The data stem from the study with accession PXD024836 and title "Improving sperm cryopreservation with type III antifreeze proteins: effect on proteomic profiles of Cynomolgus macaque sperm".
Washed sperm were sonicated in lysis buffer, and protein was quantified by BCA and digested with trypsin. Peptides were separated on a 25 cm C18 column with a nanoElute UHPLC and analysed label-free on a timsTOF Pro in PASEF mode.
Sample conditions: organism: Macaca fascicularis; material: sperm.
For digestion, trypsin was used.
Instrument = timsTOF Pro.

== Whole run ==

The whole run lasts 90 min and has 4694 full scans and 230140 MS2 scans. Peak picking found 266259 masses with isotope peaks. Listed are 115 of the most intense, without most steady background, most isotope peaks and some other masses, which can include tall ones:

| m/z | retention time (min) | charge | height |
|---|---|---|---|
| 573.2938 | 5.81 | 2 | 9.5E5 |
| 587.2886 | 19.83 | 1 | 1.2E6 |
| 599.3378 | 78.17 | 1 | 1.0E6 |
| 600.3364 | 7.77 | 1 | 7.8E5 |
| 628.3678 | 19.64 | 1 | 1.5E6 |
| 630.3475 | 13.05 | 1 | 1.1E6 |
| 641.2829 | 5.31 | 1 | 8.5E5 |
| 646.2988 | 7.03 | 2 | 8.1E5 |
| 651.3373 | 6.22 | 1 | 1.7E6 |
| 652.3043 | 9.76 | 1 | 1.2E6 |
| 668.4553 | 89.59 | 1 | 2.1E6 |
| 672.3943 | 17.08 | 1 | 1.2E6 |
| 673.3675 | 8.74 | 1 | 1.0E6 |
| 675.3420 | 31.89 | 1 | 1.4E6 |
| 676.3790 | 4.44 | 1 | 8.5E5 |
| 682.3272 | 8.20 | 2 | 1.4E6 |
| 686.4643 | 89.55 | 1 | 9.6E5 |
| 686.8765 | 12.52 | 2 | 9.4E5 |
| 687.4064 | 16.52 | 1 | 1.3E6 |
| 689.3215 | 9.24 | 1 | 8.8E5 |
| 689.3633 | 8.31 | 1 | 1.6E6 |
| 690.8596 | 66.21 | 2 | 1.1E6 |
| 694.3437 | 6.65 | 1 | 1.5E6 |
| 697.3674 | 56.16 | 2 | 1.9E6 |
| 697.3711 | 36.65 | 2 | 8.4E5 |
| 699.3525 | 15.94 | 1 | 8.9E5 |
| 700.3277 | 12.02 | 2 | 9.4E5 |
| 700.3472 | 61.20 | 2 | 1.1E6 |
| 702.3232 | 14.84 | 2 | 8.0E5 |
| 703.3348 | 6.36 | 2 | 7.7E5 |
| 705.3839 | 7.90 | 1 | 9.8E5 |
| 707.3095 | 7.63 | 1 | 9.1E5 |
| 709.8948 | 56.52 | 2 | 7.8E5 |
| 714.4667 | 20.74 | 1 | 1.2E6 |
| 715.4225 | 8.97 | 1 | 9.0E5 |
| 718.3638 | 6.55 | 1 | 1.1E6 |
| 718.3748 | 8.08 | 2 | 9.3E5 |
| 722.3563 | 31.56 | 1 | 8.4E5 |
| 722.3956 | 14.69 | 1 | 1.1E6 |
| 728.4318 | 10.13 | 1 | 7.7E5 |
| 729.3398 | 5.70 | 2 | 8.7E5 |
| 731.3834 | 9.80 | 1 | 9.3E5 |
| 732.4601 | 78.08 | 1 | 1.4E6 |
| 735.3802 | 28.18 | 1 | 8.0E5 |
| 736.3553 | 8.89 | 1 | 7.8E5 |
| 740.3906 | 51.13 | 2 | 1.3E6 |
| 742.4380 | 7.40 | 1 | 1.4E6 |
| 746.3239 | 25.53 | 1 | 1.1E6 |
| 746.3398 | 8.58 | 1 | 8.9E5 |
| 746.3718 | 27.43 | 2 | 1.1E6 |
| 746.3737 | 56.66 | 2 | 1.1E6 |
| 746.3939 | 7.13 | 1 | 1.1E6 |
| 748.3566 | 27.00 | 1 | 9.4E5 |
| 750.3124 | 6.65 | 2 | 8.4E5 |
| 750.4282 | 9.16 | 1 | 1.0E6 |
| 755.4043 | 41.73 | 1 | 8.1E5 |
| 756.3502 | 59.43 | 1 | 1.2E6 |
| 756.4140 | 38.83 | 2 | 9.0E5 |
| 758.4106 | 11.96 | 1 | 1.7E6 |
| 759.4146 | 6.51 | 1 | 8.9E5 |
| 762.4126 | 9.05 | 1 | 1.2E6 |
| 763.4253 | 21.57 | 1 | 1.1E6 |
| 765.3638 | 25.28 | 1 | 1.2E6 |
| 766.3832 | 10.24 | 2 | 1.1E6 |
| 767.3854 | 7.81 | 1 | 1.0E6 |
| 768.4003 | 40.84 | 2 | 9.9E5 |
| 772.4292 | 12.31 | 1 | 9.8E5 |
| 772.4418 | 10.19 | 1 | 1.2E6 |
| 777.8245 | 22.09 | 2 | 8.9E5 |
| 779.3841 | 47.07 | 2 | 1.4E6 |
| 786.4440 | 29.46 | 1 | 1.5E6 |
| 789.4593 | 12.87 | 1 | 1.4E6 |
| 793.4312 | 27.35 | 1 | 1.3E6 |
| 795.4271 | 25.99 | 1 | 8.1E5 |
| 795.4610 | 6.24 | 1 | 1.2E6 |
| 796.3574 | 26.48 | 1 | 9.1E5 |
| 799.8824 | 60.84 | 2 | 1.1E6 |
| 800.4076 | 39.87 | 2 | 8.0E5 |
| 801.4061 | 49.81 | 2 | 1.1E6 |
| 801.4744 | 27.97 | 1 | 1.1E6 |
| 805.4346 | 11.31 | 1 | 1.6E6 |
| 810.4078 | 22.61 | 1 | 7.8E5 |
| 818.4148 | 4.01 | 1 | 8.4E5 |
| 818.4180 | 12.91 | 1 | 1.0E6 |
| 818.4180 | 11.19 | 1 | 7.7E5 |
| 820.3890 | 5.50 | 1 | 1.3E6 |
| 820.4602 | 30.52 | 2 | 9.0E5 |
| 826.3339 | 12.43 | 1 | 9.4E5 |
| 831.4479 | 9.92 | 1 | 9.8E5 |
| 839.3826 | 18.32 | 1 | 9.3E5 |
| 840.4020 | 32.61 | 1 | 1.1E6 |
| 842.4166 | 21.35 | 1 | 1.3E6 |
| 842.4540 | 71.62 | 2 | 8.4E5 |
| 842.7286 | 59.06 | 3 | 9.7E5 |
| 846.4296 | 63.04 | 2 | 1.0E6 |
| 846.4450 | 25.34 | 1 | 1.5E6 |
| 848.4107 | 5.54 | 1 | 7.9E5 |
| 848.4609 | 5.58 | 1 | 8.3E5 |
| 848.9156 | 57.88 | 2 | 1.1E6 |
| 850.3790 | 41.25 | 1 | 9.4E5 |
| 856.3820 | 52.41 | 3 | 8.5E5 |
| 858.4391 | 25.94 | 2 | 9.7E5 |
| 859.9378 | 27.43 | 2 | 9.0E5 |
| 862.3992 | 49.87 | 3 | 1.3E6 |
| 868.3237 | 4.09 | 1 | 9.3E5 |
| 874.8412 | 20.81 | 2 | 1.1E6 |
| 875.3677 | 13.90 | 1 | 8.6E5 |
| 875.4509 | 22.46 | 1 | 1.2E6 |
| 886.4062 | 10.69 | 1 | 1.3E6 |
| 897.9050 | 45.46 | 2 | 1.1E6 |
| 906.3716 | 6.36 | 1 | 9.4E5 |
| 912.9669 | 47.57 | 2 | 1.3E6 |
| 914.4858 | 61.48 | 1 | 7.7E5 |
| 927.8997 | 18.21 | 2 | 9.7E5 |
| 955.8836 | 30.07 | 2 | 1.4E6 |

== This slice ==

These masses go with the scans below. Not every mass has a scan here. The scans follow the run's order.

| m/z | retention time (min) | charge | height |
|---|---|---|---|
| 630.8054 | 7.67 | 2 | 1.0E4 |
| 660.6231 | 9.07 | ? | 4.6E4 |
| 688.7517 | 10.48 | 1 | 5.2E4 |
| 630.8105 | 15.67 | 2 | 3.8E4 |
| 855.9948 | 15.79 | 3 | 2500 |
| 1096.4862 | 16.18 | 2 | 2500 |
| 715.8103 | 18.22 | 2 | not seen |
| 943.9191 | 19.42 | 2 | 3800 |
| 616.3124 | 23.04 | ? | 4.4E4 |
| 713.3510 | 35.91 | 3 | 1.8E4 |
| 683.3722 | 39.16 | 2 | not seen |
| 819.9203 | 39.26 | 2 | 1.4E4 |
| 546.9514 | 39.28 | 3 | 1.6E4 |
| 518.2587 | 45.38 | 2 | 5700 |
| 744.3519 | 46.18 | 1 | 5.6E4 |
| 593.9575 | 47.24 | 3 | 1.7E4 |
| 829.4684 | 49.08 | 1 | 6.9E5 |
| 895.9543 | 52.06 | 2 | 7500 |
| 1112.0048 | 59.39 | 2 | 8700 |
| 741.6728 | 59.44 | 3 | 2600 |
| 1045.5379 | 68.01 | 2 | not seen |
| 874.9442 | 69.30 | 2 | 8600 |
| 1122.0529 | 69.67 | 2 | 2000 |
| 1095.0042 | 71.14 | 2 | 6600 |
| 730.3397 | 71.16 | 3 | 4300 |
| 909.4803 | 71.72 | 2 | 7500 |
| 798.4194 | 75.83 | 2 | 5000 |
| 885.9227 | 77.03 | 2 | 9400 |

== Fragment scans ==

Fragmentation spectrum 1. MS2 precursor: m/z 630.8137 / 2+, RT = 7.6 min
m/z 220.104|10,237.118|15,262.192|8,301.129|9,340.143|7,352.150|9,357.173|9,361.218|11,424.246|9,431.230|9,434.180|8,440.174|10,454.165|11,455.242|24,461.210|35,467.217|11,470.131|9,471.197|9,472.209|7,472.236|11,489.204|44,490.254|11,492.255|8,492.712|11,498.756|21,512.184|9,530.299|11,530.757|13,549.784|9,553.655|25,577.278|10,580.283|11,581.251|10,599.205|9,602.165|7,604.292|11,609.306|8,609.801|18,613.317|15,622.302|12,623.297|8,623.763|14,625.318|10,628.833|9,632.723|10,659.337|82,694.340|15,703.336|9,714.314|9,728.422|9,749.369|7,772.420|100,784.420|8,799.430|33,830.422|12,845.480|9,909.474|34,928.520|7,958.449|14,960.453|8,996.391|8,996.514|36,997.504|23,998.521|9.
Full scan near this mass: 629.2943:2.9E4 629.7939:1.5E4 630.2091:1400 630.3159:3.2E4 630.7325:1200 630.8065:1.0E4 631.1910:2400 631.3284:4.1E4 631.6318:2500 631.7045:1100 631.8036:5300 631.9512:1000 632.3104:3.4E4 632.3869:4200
Putative peptide: TYSHLENIQR
Confidence: confident, 99%
Peak labels:
530.299  y4
659.337  y5
772.420  y6
909.474  y7
455.242  y7^2
996.514  y8
498.756  y8^2
580.283  y9^2
352.150  b3
489.204  b4
958.449  b8
490.254  y8-NH3^2
471.197  b4-H2O
237.118  a2
461.210  a4
622.302  prec-NH3^2
357.173  int LEN
467.217  int SHLE

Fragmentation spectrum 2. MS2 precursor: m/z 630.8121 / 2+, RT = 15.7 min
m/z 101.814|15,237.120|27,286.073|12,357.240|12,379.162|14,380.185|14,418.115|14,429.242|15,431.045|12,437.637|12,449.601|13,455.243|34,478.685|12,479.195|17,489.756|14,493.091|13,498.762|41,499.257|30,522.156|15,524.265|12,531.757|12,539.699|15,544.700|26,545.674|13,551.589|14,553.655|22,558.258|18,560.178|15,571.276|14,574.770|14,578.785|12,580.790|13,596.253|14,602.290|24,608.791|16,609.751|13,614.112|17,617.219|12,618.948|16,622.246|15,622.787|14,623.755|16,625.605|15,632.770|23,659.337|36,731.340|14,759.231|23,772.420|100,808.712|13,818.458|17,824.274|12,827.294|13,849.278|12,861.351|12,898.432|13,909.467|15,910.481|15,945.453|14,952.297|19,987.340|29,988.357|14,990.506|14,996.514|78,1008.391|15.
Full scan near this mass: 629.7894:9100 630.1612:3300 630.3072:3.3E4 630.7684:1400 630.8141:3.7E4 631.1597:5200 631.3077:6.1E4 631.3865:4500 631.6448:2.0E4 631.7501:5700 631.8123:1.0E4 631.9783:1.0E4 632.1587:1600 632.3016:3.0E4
The same precursor as scan 1, but 8 min later. Recurring here: scan 1's y5, y6, y7, y7^2, y8 and y8^2.
Putative peptide: TYSHLENIQR
Confidence: confident, 99%
Peak labels:
659.337  y5
772.420  y6
909.467  y7
455.243  y7^2
996.514  y8
498.762  y8^2
602.290  b5
731.340  b6
489.756  y8-H2O^2
571.276  y9-H2O^2
237.120  a2

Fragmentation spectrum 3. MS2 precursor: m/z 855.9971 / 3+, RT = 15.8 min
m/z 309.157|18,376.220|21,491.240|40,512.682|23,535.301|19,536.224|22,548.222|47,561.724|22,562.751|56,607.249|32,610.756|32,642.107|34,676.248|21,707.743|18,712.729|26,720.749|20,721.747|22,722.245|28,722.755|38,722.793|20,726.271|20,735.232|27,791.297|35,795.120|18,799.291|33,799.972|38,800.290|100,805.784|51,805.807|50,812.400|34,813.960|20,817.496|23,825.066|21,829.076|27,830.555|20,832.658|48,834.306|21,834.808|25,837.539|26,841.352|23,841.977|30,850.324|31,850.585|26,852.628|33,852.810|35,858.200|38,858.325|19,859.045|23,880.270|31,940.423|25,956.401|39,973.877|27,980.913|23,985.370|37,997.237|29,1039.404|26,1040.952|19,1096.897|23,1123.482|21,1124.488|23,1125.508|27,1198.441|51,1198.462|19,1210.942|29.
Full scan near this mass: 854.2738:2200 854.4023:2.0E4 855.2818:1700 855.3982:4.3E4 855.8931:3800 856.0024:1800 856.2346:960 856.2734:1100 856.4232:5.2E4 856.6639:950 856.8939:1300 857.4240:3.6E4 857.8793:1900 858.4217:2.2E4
Putative peptide: AVC[Carbamidomethyl]C[Carbamidomethyl]EDHIHC[Carbamidomethyl]C[Carbamidomethyl]PAGFTC[Carbamidomethyl]DTQK
Confidence: probable, 90%
Peak labels:
376.220  y3
491.240  y4
956.401  y8
1124.488  y10
562.751  y10^2
722.793  y12^2
791.297  y13^2
973.877  y16^2
1198.462  y19^2
735.232  b6
985.370  b8
561.724  b9^2
721.747  b11^2
805.807  b13^2
834.306  b14^2
850.324  prec-NH3^3
722.245  b11^2 iso1
834.808  b14^2 iso1

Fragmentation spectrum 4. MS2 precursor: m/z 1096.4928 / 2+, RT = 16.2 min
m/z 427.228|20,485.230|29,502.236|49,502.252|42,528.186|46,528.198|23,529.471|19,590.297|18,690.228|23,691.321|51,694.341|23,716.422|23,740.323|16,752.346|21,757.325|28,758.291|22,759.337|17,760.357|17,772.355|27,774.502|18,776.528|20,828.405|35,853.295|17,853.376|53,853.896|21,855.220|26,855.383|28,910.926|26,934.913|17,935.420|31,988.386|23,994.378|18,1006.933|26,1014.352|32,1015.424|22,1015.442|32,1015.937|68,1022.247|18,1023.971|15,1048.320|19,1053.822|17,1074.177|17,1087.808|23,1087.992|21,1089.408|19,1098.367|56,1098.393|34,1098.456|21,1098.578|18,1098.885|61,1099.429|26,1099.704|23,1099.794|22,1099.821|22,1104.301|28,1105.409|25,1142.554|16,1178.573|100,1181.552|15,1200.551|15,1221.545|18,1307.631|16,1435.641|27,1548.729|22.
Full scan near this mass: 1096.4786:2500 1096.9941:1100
Putative peptide: GQGEQGSIGGTNISSTSEPKEE
Confidence: possible, 60%
Peak labels:
502.252  y4
1435.641  y14
1548.729  y15
910.926  y18^2
485.230  y4-NH3
740.323  b8-NH3
853.376  b10-H2O
1181.552  b13-H2O
1087.992  prec-NH3^2

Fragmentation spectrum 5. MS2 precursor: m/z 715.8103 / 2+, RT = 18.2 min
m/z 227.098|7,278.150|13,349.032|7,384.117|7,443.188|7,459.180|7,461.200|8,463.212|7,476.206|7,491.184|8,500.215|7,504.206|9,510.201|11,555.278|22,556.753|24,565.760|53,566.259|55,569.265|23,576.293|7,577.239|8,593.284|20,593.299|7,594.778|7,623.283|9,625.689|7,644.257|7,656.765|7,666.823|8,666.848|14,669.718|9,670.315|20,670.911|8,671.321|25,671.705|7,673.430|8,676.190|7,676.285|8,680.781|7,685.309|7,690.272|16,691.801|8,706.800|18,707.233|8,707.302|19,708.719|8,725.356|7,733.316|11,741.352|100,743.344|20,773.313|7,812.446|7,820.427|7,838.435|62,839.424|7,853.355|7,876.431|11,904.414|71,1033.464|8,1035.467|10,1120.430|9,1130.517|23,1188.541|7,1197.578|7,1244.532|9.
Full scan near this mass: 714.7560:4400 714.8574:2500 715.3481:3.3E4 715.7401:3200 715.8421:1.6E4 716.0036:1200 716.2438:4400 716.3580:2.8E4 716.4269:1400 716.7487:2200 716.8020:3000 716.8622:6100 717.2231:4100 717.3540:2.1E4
Putative peptide: ADGGPEYATYQMK
Confidence: confident, 99%
Peak labels:
278.150  y2
569.265  y4
670.315  y5
741.352  y6
904.414  y7
1033.464  y8
1130.517  y9
565.760  y9^2
1244.532  y11
690.272  b7
556.753  y9-H2O^2
706.800  prec-H2O^2
707.302  prec-NH3^2
461.200  int PEYA
566.259  y9^2 iso1
Probably co-isolated: SRPVDPSVPFDSK, charge 2, m/z 715.86; its peaks: y5 593.284, b8 838.435, y8 876.431, b11 1197.578

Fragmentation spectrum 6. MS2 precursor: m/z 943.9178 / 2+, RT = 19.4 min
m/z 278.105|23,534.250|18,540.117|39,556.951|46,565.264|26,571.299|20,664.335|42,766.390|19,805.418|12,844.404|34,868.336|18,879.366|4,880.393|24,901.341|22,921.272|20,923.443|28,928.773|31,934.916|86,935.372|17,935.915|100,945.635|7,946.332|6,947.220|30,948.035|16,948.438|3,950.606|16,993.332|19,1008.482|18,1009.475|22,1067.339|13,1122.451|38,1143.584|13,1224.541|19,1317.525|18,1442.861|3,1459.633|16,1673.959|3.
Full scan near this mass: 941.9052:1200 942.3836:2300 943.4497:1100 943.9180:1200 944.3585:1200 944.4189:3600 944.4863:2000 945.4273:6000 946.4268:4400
Putative peptide: EIGQHVTGWTEDEETR
Confidence: probable, 90%
Peak labels:
534.250  y4
879.366  y7
1122.451  y9
1459.633  y12
565.264  b5
664.335  b6
1008.482  b9
934.916  prec-H2O^2

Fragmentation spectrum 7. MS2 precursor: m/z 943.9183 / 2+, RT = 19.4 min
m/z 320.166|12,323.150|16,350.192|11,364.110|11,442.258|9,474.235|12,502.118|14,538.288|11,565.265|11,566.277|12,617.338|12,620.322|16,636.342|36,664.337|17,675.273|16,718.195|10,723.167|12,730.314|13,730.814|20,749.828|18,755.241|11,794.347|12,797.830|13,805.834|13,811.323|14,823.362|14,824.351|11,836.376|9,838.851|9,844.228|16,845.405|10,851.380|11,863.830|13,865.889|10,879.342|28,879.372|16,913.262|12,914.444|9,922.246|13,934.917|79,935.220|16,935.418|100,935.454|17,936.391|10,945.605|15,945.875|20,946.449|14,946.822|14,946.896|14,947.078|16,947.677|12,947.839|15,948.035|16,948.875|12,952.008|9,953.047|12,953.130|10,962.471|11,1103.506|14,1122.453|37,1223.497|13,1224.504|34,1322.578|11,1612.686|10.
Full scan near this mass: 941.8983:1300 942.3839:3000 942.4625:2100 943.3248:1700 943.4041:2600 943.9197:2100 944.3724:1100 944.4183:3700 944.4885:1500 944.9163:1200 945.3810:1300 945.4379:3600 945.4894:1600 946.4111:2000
The same precursor as scan 6 and at about the same time. The peaks in common include that scan's b5, b6, y7 and y9.
Putative peptide: EIGQHVTGWTEDEETR
Confidence: probable, 90%
Peak labels:
879.372  y7
1122.453  y9
1223.497  y10
1322.578  y11
730.314  y12^2
794.347  y13^2
565.265  b5
664.337  b6
797.830  b14-NH3^2
636.342  a6
934.917  prec-H2O^2
935.418  prec-NH3^2
730.814  y12^2 iso1

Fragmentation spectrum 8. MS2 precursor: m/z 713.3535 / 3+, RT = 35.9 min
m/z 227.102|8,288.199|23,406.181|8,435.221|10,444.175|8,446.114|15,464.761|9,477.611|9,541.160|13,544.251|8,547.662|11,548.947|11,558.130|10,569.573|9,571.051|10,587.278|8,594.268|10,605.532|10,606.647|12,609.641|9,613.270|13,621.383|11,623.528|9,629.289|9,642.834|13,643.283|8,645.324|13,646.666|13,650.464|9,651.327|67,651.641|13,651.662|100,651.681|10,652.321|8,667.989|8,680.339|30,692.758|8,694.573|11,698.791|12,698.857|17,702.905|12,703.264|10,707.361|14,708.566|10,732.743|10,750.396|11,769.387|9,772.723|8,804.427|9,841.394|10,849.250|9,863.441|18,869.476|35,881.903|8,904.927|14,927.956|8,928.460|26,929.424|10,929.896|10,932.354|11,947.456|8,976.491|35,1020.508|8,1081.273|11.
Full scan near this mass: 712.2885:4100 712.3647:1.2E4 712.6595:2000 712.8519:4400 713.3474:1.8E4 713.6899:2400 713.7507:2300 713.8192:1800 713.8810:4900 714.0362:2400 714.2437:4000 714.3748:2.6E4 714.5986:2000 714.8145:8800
Putative peptide: VSPEEVTIYNHPGVQAELR
Confidence: likely, 80%
Peak labels:
288.199  y2
869.476  y8
698.857  y12^2
863.441  y15^2
927.956  y16^2
976.491  y17^2
651.327  y17^3
680.339  y18^3
707.361  prec-H2O^3
651.662  y17^3 iso1

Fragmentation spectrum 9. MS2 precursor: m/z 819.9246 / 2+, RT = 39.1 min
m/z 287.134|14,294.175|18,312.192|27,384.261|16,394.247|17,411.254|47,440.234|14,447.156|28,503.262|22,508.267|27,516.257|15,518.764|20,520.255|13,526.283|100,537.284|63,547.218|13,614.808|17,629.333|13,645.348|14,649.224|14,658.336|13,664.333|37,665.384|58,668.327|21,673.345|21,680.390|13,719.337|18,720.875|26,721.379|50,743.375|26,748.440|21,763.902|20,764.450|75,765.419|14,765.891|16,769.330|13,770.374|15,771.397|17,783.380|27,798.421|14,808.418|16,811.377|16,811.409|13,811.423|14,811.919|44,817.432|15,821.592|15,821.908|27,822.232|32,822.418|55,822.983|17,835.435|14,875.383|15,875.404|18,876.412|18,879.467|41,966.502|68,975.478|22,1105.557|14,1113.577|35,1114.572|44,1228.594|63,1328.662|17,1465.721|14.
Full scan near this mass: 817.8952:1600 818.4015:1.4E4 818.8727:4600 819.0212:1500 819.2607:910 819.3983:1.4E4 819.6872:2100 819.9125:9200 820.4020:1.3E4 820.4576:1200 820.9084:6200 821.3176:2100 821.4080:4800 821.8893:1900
Putative peptide: PTLVDFSDVKPQHR
Confidence: confident, 99%
Peak labels:
440.234  y3
537.284  y4
665.384  y5
764.450  y6
879.467  y7
966.502  y8
1113.577  y9
1228.594  y10
614.808  y10^2
664.333  y11^2
720.875  y12^2
771.397  y13^2
312.192  b3
411.254  b4
526.283  b5
673.345  b6
875.404  b8
520.255  y4-NH3
294.175  b3-H2O
508.267  b5-H2O
811.423  prec-NH3^2
876.412  b8 iso1
1114.572  y9 iso1

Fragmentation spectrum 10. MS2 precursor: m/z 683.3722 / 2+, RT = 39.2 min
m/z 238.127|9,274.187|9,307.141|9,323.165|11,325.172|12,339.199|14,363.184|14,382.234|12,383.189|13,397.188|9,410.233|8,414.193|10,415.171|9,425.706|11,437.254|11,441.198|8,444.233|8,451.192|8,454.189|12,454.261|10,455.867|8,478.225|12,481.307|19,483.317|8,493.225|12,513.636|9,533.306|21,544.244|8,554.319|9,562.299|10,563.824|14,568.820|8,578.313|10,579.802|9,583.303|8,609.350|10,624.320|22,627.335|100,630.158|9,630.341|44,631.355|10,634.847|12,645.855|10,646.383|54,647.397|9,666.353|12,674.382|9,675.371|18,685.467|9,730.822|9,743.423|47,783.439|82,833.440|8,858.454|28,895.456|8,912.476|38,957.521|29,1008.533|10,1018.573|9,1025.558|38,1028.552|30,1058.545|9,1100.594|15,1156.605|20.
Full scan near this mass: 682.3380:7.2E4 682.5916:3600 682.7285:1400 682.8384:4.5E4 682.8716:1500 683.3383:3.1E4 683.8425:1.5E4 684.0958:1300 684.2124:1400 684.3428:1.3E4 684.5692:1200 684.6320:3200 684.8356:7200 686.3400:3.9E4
Putative peptide: GPSVLEHLSSLAR
Confidence: probable, 90%
Peak labels:
533.306  y5
646.383  y6
783.439  y7
912.476  y8
1025.558  y9
454.261  b5
583.303  b6
833.440  b8
895.456  y8-NH3
1008.533  y9-NH3
645.855  y12-H2O^2
323.165  b4-H2O

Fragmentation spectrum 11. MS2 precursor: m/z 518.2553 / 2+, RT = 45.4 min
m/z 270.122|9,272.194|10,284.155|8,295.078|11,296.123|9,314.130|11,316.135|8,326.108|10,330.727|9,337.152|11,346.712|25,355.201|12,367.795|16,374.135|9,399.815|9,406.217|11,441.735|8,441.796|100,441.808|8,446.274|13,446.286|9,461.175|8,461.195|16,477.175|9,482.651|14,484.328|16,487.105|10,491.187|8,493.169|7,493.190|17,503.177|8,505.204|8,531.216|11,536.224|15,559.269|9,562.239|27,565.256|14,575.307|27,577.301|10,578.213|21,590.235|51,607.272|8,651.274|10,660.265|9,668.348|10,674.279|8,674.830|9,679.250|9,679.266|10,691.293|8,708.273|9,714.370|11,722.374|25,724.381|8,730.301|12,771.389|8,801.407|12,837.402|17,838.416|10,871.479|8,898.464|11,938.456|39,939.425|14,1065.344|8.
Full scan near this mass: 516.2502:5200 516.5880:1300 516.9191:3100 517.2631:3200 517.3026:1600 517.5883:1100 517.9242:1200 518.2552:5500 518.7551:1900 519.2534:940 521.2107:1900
Putative peptide: PTDFEWLK
Confidence: confident, 98%
Peak labels:
446.274  y3
575.307  y4
722.374  y5
837.402  y6
938.456  y7
314.130  b3
461.195  b4
590.235  b5
296.123  b3-H2O
562.239  a5
578.213  int DFEW

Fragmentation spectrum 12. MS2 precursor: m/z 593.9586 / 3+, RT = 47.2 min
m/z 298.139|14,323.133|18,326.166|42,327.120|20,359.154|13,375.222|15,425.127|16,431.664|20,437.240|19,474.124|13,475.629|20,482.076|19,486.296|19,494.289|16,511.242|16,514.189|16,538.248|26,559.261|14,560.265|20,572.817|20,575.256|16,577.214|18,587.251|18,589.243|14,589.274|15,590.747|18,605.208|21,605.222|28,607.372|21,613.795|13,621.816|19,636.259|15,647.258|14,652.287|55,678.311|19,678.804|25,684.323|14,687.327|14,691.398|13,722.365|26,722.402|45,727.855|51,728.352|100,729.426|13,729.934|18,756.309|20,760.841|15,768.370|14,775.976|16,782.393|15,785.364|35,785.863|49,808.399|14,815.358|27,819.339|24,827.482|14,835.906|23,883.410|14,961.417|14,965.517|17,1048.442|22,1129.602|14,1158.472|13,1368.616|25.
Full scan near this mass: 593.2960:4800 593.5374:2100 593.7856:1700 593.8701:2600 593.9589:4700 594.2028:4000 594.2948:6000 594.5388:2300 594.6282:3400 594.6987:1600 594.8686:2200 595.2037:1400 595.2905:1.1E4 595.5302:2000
Putative peptide: PLDPDNYDKDLSFIK
Confidence: confident, 99%
Peak labels:
494.289  y4
607.372  y5
722.402  y6
965.517  y8
621.816  y10^2
727.855  y12^2
785.364  y13^2
326.166  b3
538.248  b5
652.287  b6
815.358  b7
587.251  b10^2
687.327  b12^2
760.841  b13^2
678.311  b12-H2O^2
678.804  b12-NH3^2
808.399  b14-H2O^2
359.154  int DKD
785.863  y13^2 iso1

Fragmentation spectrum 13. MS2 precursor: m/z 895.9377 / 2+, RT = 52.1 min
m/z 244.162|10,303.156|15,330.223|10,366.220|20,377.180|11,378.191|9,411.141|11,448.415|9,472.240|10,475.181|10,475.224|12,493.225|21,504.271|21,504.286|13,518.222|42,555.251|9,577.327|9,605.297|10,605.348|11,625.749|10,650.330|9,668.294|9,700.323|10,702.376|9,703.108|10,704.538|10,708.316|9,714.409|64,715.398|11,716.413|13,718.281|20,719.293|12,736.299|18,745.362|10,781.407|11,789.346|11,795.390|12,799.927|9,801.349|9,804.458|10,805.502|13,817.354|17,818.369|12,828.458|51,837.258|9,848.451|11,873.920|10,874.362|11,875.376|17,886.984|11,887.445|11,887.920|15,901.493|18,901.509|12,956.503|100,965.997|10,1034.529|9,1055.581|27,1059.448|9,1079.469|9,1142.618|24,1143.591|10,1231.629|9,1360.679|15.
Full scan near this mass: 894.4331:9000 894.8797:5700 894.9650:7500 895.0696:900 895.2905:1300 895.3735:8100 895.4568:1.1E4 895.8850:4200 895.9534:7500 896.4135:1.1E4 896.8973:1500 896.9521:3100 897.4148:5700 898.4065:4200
Putative peptide: AMVESMSVGANPLDITR
Confidence: confident, 99%
Peak labels:
504.271  y4
714.409  y6
828.458  y7
956.503  y9
1055.581  y10
1142.618  y11
1360.679  y13
745.362  y14^2
518.222  b5
736.299  b7
718.281  b7-H2O
817.354  b8-H2O
874.362  b9-H2O
1059.448  b11-H2O
887.445  prec-NH3^2

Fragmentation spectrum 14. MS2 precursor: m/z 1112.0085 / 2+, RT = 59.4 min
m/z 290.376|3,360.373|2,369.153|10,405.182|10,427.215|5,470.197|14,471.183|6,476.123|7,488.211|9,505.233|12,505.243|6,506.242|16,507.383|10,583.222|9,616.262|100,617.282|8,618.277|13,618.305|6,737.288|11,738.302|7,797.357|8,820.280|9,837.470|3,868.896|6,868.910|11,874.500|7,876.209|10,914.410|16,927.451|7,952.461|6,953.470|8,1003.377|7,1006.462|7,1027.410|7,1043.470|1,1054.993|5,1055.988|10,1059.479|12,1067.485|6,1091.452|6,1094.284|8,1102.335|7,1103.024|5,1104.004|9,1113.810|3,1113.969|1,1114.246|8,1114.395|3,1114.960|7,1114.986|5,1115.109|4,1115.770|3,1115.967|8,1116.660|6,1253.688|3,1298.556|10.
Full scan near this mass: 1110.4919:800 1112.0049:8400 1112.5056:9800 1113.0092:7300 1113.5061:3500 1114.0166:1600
Putative peptide: DPFQQPTLDNDDSYLGELR
Confidence: probable, 90%
Peak labels:
952.461  y8
1067.485  y9
488.211  b4
616.262  b5
927.451  b8
470.197  b4-H2O
471.183  b4-NH3
427.215  int PTLD

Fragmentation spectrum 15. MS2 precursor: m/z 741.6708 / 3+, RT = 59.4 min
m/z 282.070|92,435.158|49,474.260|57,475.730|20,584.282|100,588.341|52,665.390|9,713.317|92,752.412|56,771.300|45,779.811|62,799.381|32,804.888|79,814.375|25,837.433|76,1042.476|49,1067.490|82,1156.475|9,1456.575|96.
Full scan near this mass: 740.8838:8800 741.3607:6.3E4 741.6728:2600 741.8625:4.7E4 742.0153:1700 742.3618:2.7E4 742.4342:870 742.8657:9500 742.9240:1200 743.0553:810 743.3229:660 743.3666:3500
Putative peptide: DPFQQPTLDNDDSYLGELR
Confidence: probable, 90%
Peak labels:
474.260  y4
837.433  y7
1067.490  y9
713.317  b6
814.375  b7
1042.476  b9
1456.575  b13-NH3

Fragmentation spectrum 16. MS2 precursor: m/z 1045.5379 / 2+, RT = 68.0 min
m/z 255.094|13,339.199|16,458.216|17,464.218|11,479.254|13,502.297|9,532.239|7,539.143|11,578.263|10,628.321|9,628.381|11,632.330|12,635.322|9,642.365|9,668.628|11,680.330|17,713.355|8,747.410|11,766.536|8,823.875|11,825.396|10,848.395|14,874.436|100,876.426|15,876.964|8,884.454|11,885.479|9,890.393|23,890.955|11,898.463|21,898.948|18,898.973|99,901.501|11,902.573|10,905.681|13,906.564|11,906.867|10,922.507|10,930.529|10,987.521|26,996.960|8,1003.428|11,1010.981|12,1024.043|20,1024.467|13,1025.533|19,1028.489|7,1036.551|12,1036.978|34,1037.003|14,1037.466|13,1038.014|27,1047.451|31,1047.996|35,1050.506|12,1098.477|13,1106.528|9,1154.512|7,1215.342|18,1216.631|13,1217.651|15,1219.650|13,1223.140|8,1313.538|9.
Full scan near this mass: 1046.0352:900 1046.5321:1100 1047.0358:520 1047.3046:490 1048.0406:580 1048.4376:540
Putative peptide: FFPPLQK[Carbamyl]AMLPPNSFQGK
Confidence: possible, 40%
Peak labels:
479.254  y4
680.330  y6
874.436  y8
987.521  y9
898.463  y16^2
901.501  b7
1216.631  b10
713.355  b6-NH3
884.454  b7-NH3
1036.551  prec-H2O^2
339.199  int PLQ

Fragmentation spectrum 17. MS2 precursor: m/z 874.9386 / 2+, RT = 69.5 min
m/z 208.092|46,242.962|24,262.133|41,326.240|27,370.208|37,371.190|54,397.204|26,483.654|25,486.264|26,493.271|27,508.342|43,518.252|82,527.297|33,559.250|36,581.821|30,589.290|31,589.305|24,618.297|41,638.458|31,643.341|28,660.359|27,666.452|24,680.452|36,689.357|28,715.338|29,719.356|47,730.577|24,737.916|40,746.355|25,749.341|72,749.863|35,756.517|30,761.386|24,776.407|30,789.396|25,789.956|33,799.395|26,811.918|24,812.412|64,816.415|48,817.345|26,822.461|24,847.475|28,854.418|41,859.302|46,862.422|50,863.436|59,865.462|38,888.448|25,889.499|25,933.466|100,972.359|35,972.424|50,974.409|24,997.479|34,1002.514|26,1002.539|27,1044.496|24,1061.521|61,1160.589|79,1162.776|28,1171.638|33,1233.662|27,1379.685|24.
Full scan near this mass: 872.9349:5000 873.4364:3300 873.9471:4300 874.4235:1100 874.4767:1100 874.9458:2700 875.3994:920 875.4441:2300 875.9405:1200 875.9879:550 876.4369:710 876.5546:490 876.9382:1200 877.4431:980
Putative peptide: LQEFAVQALMNLEDK
Confidence: confident, 99%
Peak labels:
262.133  y2
618.297  y5
749.341  y6
862.422  y7
933.466  y8
1061.521  y9
1160.589  y10
371.190  b3
518.252  b4
589.305  b5
816.415  b7
1044.496  y9-NH3
799.395  b7-NH3

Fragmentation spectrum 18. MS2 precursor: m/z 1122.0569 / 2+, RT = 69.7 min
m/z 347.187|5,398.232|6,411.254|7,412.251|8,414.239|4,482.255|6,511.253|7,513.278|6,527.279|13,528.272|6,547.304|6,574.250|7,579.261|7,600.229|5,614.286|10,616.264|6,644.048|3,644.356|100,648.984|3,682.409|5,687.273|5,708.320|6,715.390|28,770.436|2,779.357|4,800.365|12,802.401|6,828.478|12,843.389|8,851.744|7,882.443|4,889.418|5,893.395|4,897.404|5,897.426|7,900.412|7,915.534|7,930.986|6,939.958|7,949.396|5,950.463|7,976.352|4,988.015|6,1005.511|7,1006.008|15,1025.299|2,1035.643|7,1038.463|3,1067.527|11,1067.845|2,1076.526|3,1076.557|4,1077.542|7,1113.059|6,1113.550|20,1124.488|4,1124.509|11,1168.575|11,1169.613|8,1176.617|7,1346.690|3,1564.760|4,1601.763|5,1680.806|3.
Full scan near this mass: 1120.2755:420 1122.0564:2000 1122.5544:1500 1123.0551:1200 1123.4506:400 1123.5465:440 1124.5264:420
Putative peptide: ALNVEPDGTGLTC[Carbamidomethyl]SLAPSIISQ
Confidence: probable, 90%
Peak labels:
347.187  y3
547.304  y5
644.356  y6
715.390  y7
828.478  y8
1346.690  y13
398.232  b4
527.279  b5
897.426  b9
1067.527  b11
1168.575  b12
1601.763  y16-H2O
779.357  b8-NH3
1113.059  prec-H2O^2
1113.550  prec-NH3^2
411.254  int PSII

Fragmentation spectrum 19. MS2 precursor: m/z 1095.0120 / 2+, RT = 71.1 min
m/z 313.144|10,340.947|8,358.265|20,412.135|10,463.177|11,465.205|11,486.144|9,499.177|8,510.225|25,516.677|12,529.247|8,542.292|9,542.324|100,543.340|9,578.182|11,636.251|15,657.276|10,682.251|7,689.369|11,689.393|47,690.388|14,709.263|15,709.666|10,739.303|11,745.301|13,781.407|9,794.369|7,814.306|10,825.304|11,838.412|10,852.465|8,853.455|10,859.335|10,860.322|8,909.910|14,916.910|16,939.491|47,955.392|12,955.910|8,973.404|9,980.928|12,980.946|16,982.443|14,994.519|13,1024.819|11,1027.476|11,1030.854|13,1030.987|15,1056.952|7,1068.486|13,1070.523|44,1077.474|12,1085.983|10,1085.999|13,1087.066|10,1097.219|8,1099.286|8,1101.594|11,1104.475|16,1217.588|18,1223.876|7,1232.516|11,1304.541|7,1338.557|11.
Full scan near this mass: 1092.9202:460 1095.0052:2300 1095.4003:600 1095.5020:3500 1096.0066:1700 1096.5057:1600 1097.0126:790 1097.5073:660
Putative peptide: EVQGNESDLFMSYFPQGLK
Confidence: confident, 99%
Peak labels:
542.324  y5
689.393  y6
939.491  y8
1070.523  y9
1217.588  y10
916.910  y16^2
980.946  y17^2
657.276  b6
859.335  b8
510.225  b5-H2O
955.392  b9-NH3
1232.516  b11-H2O
1085.999  prec-H2O^2

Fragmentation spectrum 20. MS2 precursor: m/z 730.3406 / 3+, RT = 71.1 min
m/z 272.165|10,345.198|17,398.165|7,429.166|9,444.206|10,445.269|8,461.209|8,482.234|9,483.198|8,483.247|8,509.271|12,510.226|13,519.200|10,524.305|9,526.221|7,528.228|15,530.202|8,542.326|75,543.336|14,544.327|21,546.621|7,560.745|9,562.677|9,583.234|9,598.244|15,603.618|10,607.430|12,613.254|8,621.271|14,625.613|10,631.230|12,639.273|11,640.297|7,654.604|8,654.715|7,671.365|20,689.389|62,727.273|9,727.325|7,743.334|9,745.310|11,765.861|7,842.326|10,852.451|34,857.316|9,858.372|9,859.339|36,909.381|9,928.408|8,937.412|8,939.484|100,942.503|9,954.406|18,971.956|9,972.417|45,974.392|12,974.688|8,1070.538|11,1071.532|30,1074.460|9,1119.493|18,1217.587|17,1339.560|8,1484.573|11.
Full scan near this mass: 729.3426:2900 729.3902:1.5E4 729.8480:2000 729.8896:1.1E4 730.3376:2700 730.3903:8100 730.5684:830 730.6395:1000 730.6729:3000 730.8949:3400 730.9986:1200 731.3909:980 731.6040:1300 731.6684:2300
Same neutral mass as scan 19, at another charge and at about the same time. Shared peaks include that scan's b8, y5, y6, y8, y9 and y10.
Putative peptide: EVQGNESDLFMSYFPQGLK
Confidence: probable, 90%
Peak labels:
445.269  y4
542.326  y5
689.389  y6
345.198  y6^2
852.451  y7
939.484  y8
1070.538  y9
1217.587  y10
528.228  b5
859.339  b8
972.417  b9
1119.493  b10
971.956  y17-H2O^2
510.226  b5-H2O
639.273  b6-H2O
727.273  b7-NH3
954.406  b9-H2O
398.165  int SYF
429.166  int QGNE

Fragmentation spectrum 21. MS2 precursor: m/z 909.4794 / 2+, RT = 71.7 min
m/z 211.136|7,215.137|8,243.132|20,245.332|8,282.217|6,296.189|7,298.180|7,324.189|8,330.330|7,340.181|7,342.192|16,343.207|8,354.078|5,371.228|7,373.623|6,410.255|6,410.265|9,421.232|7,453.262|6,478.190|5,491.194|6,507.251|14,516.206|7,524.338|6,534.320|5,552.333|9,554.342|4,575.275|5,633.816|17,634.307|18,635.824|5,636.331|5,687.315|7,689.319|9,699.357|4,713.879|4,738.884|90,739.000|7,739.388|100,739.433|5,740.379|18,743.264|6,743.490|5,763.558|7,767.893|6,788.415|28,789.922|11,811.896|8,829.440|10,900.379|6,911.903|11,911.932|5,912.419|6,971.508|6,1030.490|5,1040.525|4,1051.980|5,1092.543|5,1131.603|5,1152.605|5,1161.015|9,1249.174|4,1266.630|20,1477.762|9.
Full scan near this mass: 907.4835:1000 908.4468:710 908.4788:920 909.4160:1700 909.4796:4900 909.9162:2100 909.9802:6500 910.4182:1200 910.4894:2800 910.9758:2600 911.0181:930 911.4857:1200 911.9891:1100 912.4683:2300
Putative peptide: ELVPLPEYSGIISLC[Carbamidomethyl]K
Confidence: probable, 90%
Peak labels:
507.251  y4
1040.525  y9
1266.630  y11
633.816  y11^2
738.884  y13^2
788.415  y14^2
243.132  b2
342.192  b3
552.333  b5
324.189  b3-H2O
421.232  b4-H2O
534.320  b5-H2O
215.137  a2
524.338  a5
340.181  int LPE
371.228  int SGII
739.388  y13^2 iso1

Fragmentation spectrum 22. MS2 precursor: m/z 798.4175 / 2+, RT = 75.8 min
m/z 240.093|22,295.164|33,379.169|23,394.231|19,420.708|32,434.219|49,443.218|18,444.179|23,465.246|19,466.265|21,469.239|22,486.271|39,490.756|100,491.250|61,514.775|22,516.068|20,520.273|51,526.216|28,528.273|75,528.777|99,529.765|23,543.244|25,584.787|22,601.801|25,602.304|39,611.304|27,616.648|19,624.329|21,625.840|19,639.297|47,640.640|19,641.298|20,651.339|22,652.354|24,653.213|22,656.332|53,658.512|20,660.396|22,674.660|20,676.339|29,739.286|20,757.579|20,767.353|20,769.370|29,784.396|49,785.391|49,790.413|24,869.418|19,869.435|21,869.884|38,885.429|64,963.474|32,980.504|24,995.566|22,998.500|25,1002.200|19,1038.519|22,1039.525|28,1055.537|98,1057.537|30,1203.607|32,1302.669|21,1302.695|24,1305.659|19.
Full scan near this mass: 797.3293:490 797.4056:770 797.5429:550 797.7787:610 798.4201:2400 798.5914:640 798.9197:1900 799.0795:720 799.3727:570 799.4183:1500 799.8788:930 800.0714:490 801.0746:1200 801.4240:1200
Putative peptide: QQGTQLQTIGFVLY
Confidence: confident, 99%
Peak labels:
295.164  y2
394.231  y3
543.244  b5
656.332  b6
784.396  b7
885.429  b8
998.500  b9
1055.537  b10
240.093  b2-NH3
526.216  b5-NH3
639.297  b6-NH3
767.353  b7-NH3
980.504  b9-H2O
1038.519  b10-NH3
1039.525  b10-NH3 iso1

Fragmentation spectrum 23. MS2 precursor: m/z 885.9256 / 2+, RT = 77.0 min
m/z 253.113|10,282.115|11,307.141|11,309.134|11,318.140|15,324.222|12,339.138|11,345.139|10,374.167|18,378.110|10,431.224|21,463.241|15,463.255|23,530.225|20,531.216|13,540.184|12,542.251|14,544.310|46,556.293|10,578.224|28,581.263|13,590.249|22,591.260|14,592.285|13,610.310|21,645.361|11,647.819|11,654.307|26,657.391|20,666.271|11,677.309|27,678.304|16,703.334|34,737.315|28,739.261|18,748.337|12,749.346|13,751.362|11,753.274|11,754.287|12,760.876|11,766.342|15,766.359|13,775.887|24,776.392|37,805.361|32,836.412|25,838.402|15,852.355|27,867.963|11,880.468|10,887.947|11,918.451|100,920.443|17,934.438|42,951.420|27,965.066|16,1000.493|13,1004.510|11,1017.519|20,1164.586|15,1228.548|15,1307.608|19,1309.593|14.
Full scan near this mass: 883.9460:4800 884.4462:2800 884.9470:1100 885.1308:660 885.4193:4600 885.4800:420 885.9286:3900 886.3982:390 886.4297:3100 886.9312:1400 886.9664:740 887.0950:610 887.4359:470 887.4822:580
Putative peptide: GYPLIIYDVFPDAC[Carbamidomethyl]K
Confidence: probable, 90%
Peak labels:
307.141  y2
590.249  y5
737.315  y6
836.412  y7
951.420  y8
775.887  y13^2
318.140  b3
431.224  b4
544.310  b5
657.391  b6
776.392  y13^2 iso1

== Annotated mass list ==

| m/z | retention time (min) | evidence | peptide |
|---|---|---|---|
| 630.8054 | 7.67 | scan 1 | TYSHLENIQR |
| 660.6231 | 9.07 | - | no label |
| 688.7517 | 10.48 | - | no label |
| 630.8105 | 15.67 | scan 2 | TYSHLENIQR |
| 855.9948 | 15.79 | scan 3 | AVC[Carbamidomethyl]C[Carbamidomethyl]EDHIHC[Carbamidomethyl]C[Carbamidomethyl]PAGFTC[Carbamidomethyl]DTQK |
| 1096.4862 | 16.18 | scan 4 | GQGEQGSIGGTNISSTSEPKEE (uncertain) |
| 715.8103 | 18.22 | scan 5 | ADGGPEYATYQMK |
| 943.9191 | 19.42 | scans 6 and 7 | EIGQHVTGWTEDEETR |
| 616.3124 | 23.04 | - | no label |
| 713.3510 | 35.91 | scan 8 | VSPEEVTIYNHPGVQAELR (uncertain) |
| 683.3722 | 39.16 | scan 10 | GPSVLEHLSSLAR |
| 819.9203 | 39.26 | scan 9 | PTLVDFSDVKPQHR |
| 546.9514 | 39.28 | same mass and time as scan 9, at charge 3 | PTLVDFSDVKPQHR |
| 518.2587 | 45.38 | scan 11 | PTDFEWLK |
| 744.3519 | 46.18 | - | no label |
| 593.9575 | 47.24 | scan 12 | PLDPDNYDKDLSFIK |
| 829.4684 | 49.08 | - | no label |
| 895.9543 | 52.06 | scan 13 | AMVESMSVGANPLDITR |
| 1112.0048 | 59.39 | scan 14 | DPFQQPTLDNDDSYLGELR |
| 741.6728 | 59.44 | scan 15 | DPFQQPTLDNDDSYLGELR |
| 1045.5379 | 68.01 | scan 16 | FFPPLQK[Carbamyl]AMLPPNSFQGK (only a guess) |
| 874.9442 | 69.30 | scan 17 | LQEFAVQALMNLEDK |
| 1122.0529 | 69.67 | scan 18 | ALNVEPDGTGLTC[Carbamidomethyl]SLAPSIISQ |
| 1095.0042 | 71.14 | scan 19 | EVQGNESDLFMSYFPQGLK |
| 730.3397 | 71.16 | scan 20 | EVQGNESDLFMSYFPQGLK |
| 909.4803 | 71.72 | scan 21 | ELVPLPEYSGIISLC[Carbamidomethyl]K |
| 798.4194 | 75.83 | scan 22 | QQGTQLQTIGFVLY |
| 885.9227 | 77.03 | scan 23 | GYPLIIYDVFPDAC[Carbamidomethyl]K |